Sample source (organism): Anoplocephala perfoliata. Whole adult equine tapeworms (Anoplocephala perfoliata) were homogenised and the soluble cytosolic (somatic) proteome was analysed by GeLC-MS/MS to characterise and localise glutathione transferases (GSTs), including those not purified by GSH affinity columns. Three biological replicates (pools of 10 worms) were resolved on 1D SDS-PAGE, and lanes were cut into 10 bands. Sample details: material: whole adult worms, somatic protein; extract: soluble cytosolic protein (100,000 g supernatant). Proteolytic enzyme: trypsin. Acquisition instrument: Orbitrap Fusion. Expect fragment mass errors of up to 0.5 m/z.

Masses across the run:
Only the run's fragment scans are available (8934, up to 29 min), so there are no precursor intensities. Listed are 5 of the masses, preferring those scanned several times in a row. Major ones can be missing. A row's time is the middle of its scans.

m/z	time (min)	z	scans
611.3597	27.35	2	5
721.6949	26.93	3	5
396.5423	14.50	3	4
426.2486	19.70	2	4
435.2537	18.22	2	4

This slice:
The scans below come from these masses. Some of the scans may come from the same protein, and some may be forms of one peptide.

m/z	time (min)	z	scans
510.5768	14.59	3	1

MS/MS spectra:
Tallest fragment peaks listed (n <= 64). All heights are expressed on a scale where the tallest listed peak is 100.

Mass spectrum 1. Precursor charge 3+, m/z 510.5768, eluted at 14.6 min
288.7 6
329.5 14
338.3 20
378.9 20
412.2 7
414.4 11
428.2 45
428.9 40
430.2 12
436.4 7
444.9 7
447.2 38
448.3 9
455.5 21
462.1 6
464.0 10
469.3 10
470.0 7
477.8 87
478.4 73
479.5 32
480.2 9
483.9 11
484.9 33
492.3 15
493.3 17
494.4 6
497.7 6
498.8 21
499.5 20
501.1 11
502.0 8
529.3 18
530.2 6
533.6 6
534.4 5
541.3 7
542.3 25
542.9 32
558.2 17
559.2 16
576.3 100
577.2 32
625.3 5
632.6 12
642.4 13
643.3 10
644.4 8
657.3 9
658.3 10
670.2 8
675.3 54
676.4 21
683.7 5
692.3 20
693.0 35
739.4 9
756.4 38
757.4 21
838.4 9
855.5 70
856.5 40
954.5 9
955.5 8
Best hit: LGEDNINVVEGNEQ, probability 90%
Protein: Serine protease 1 (PRSS1, P00760, Bos taurus), a common contaminant
Ion assignments:
y4 447.2
y5 576.3
y6 675.3
b5 529.3
b6 642.4
b7 756.4
b7(2+) 378.9
b8 855.5
b8(2+) 428.2
b9 954.5
b9(2+) 477.8
b10(2+) 542.3
b13(2+) 692.3
y4-17 430.2
y5-18 558.2
y6-18 657.3
y6-17 658.3
b6-17 625.3
y4 isotope 448.3
b5 isotope 530.2
y5 isotope 577.2
y6 isotope 676.4
b7 isotope 757.4
b8 isotope 856.5

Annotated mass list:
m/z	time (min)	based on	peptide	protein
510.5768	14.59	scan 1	LGEDNINVVEGNEQ	PRSS1 of Bos taurus, a contaminant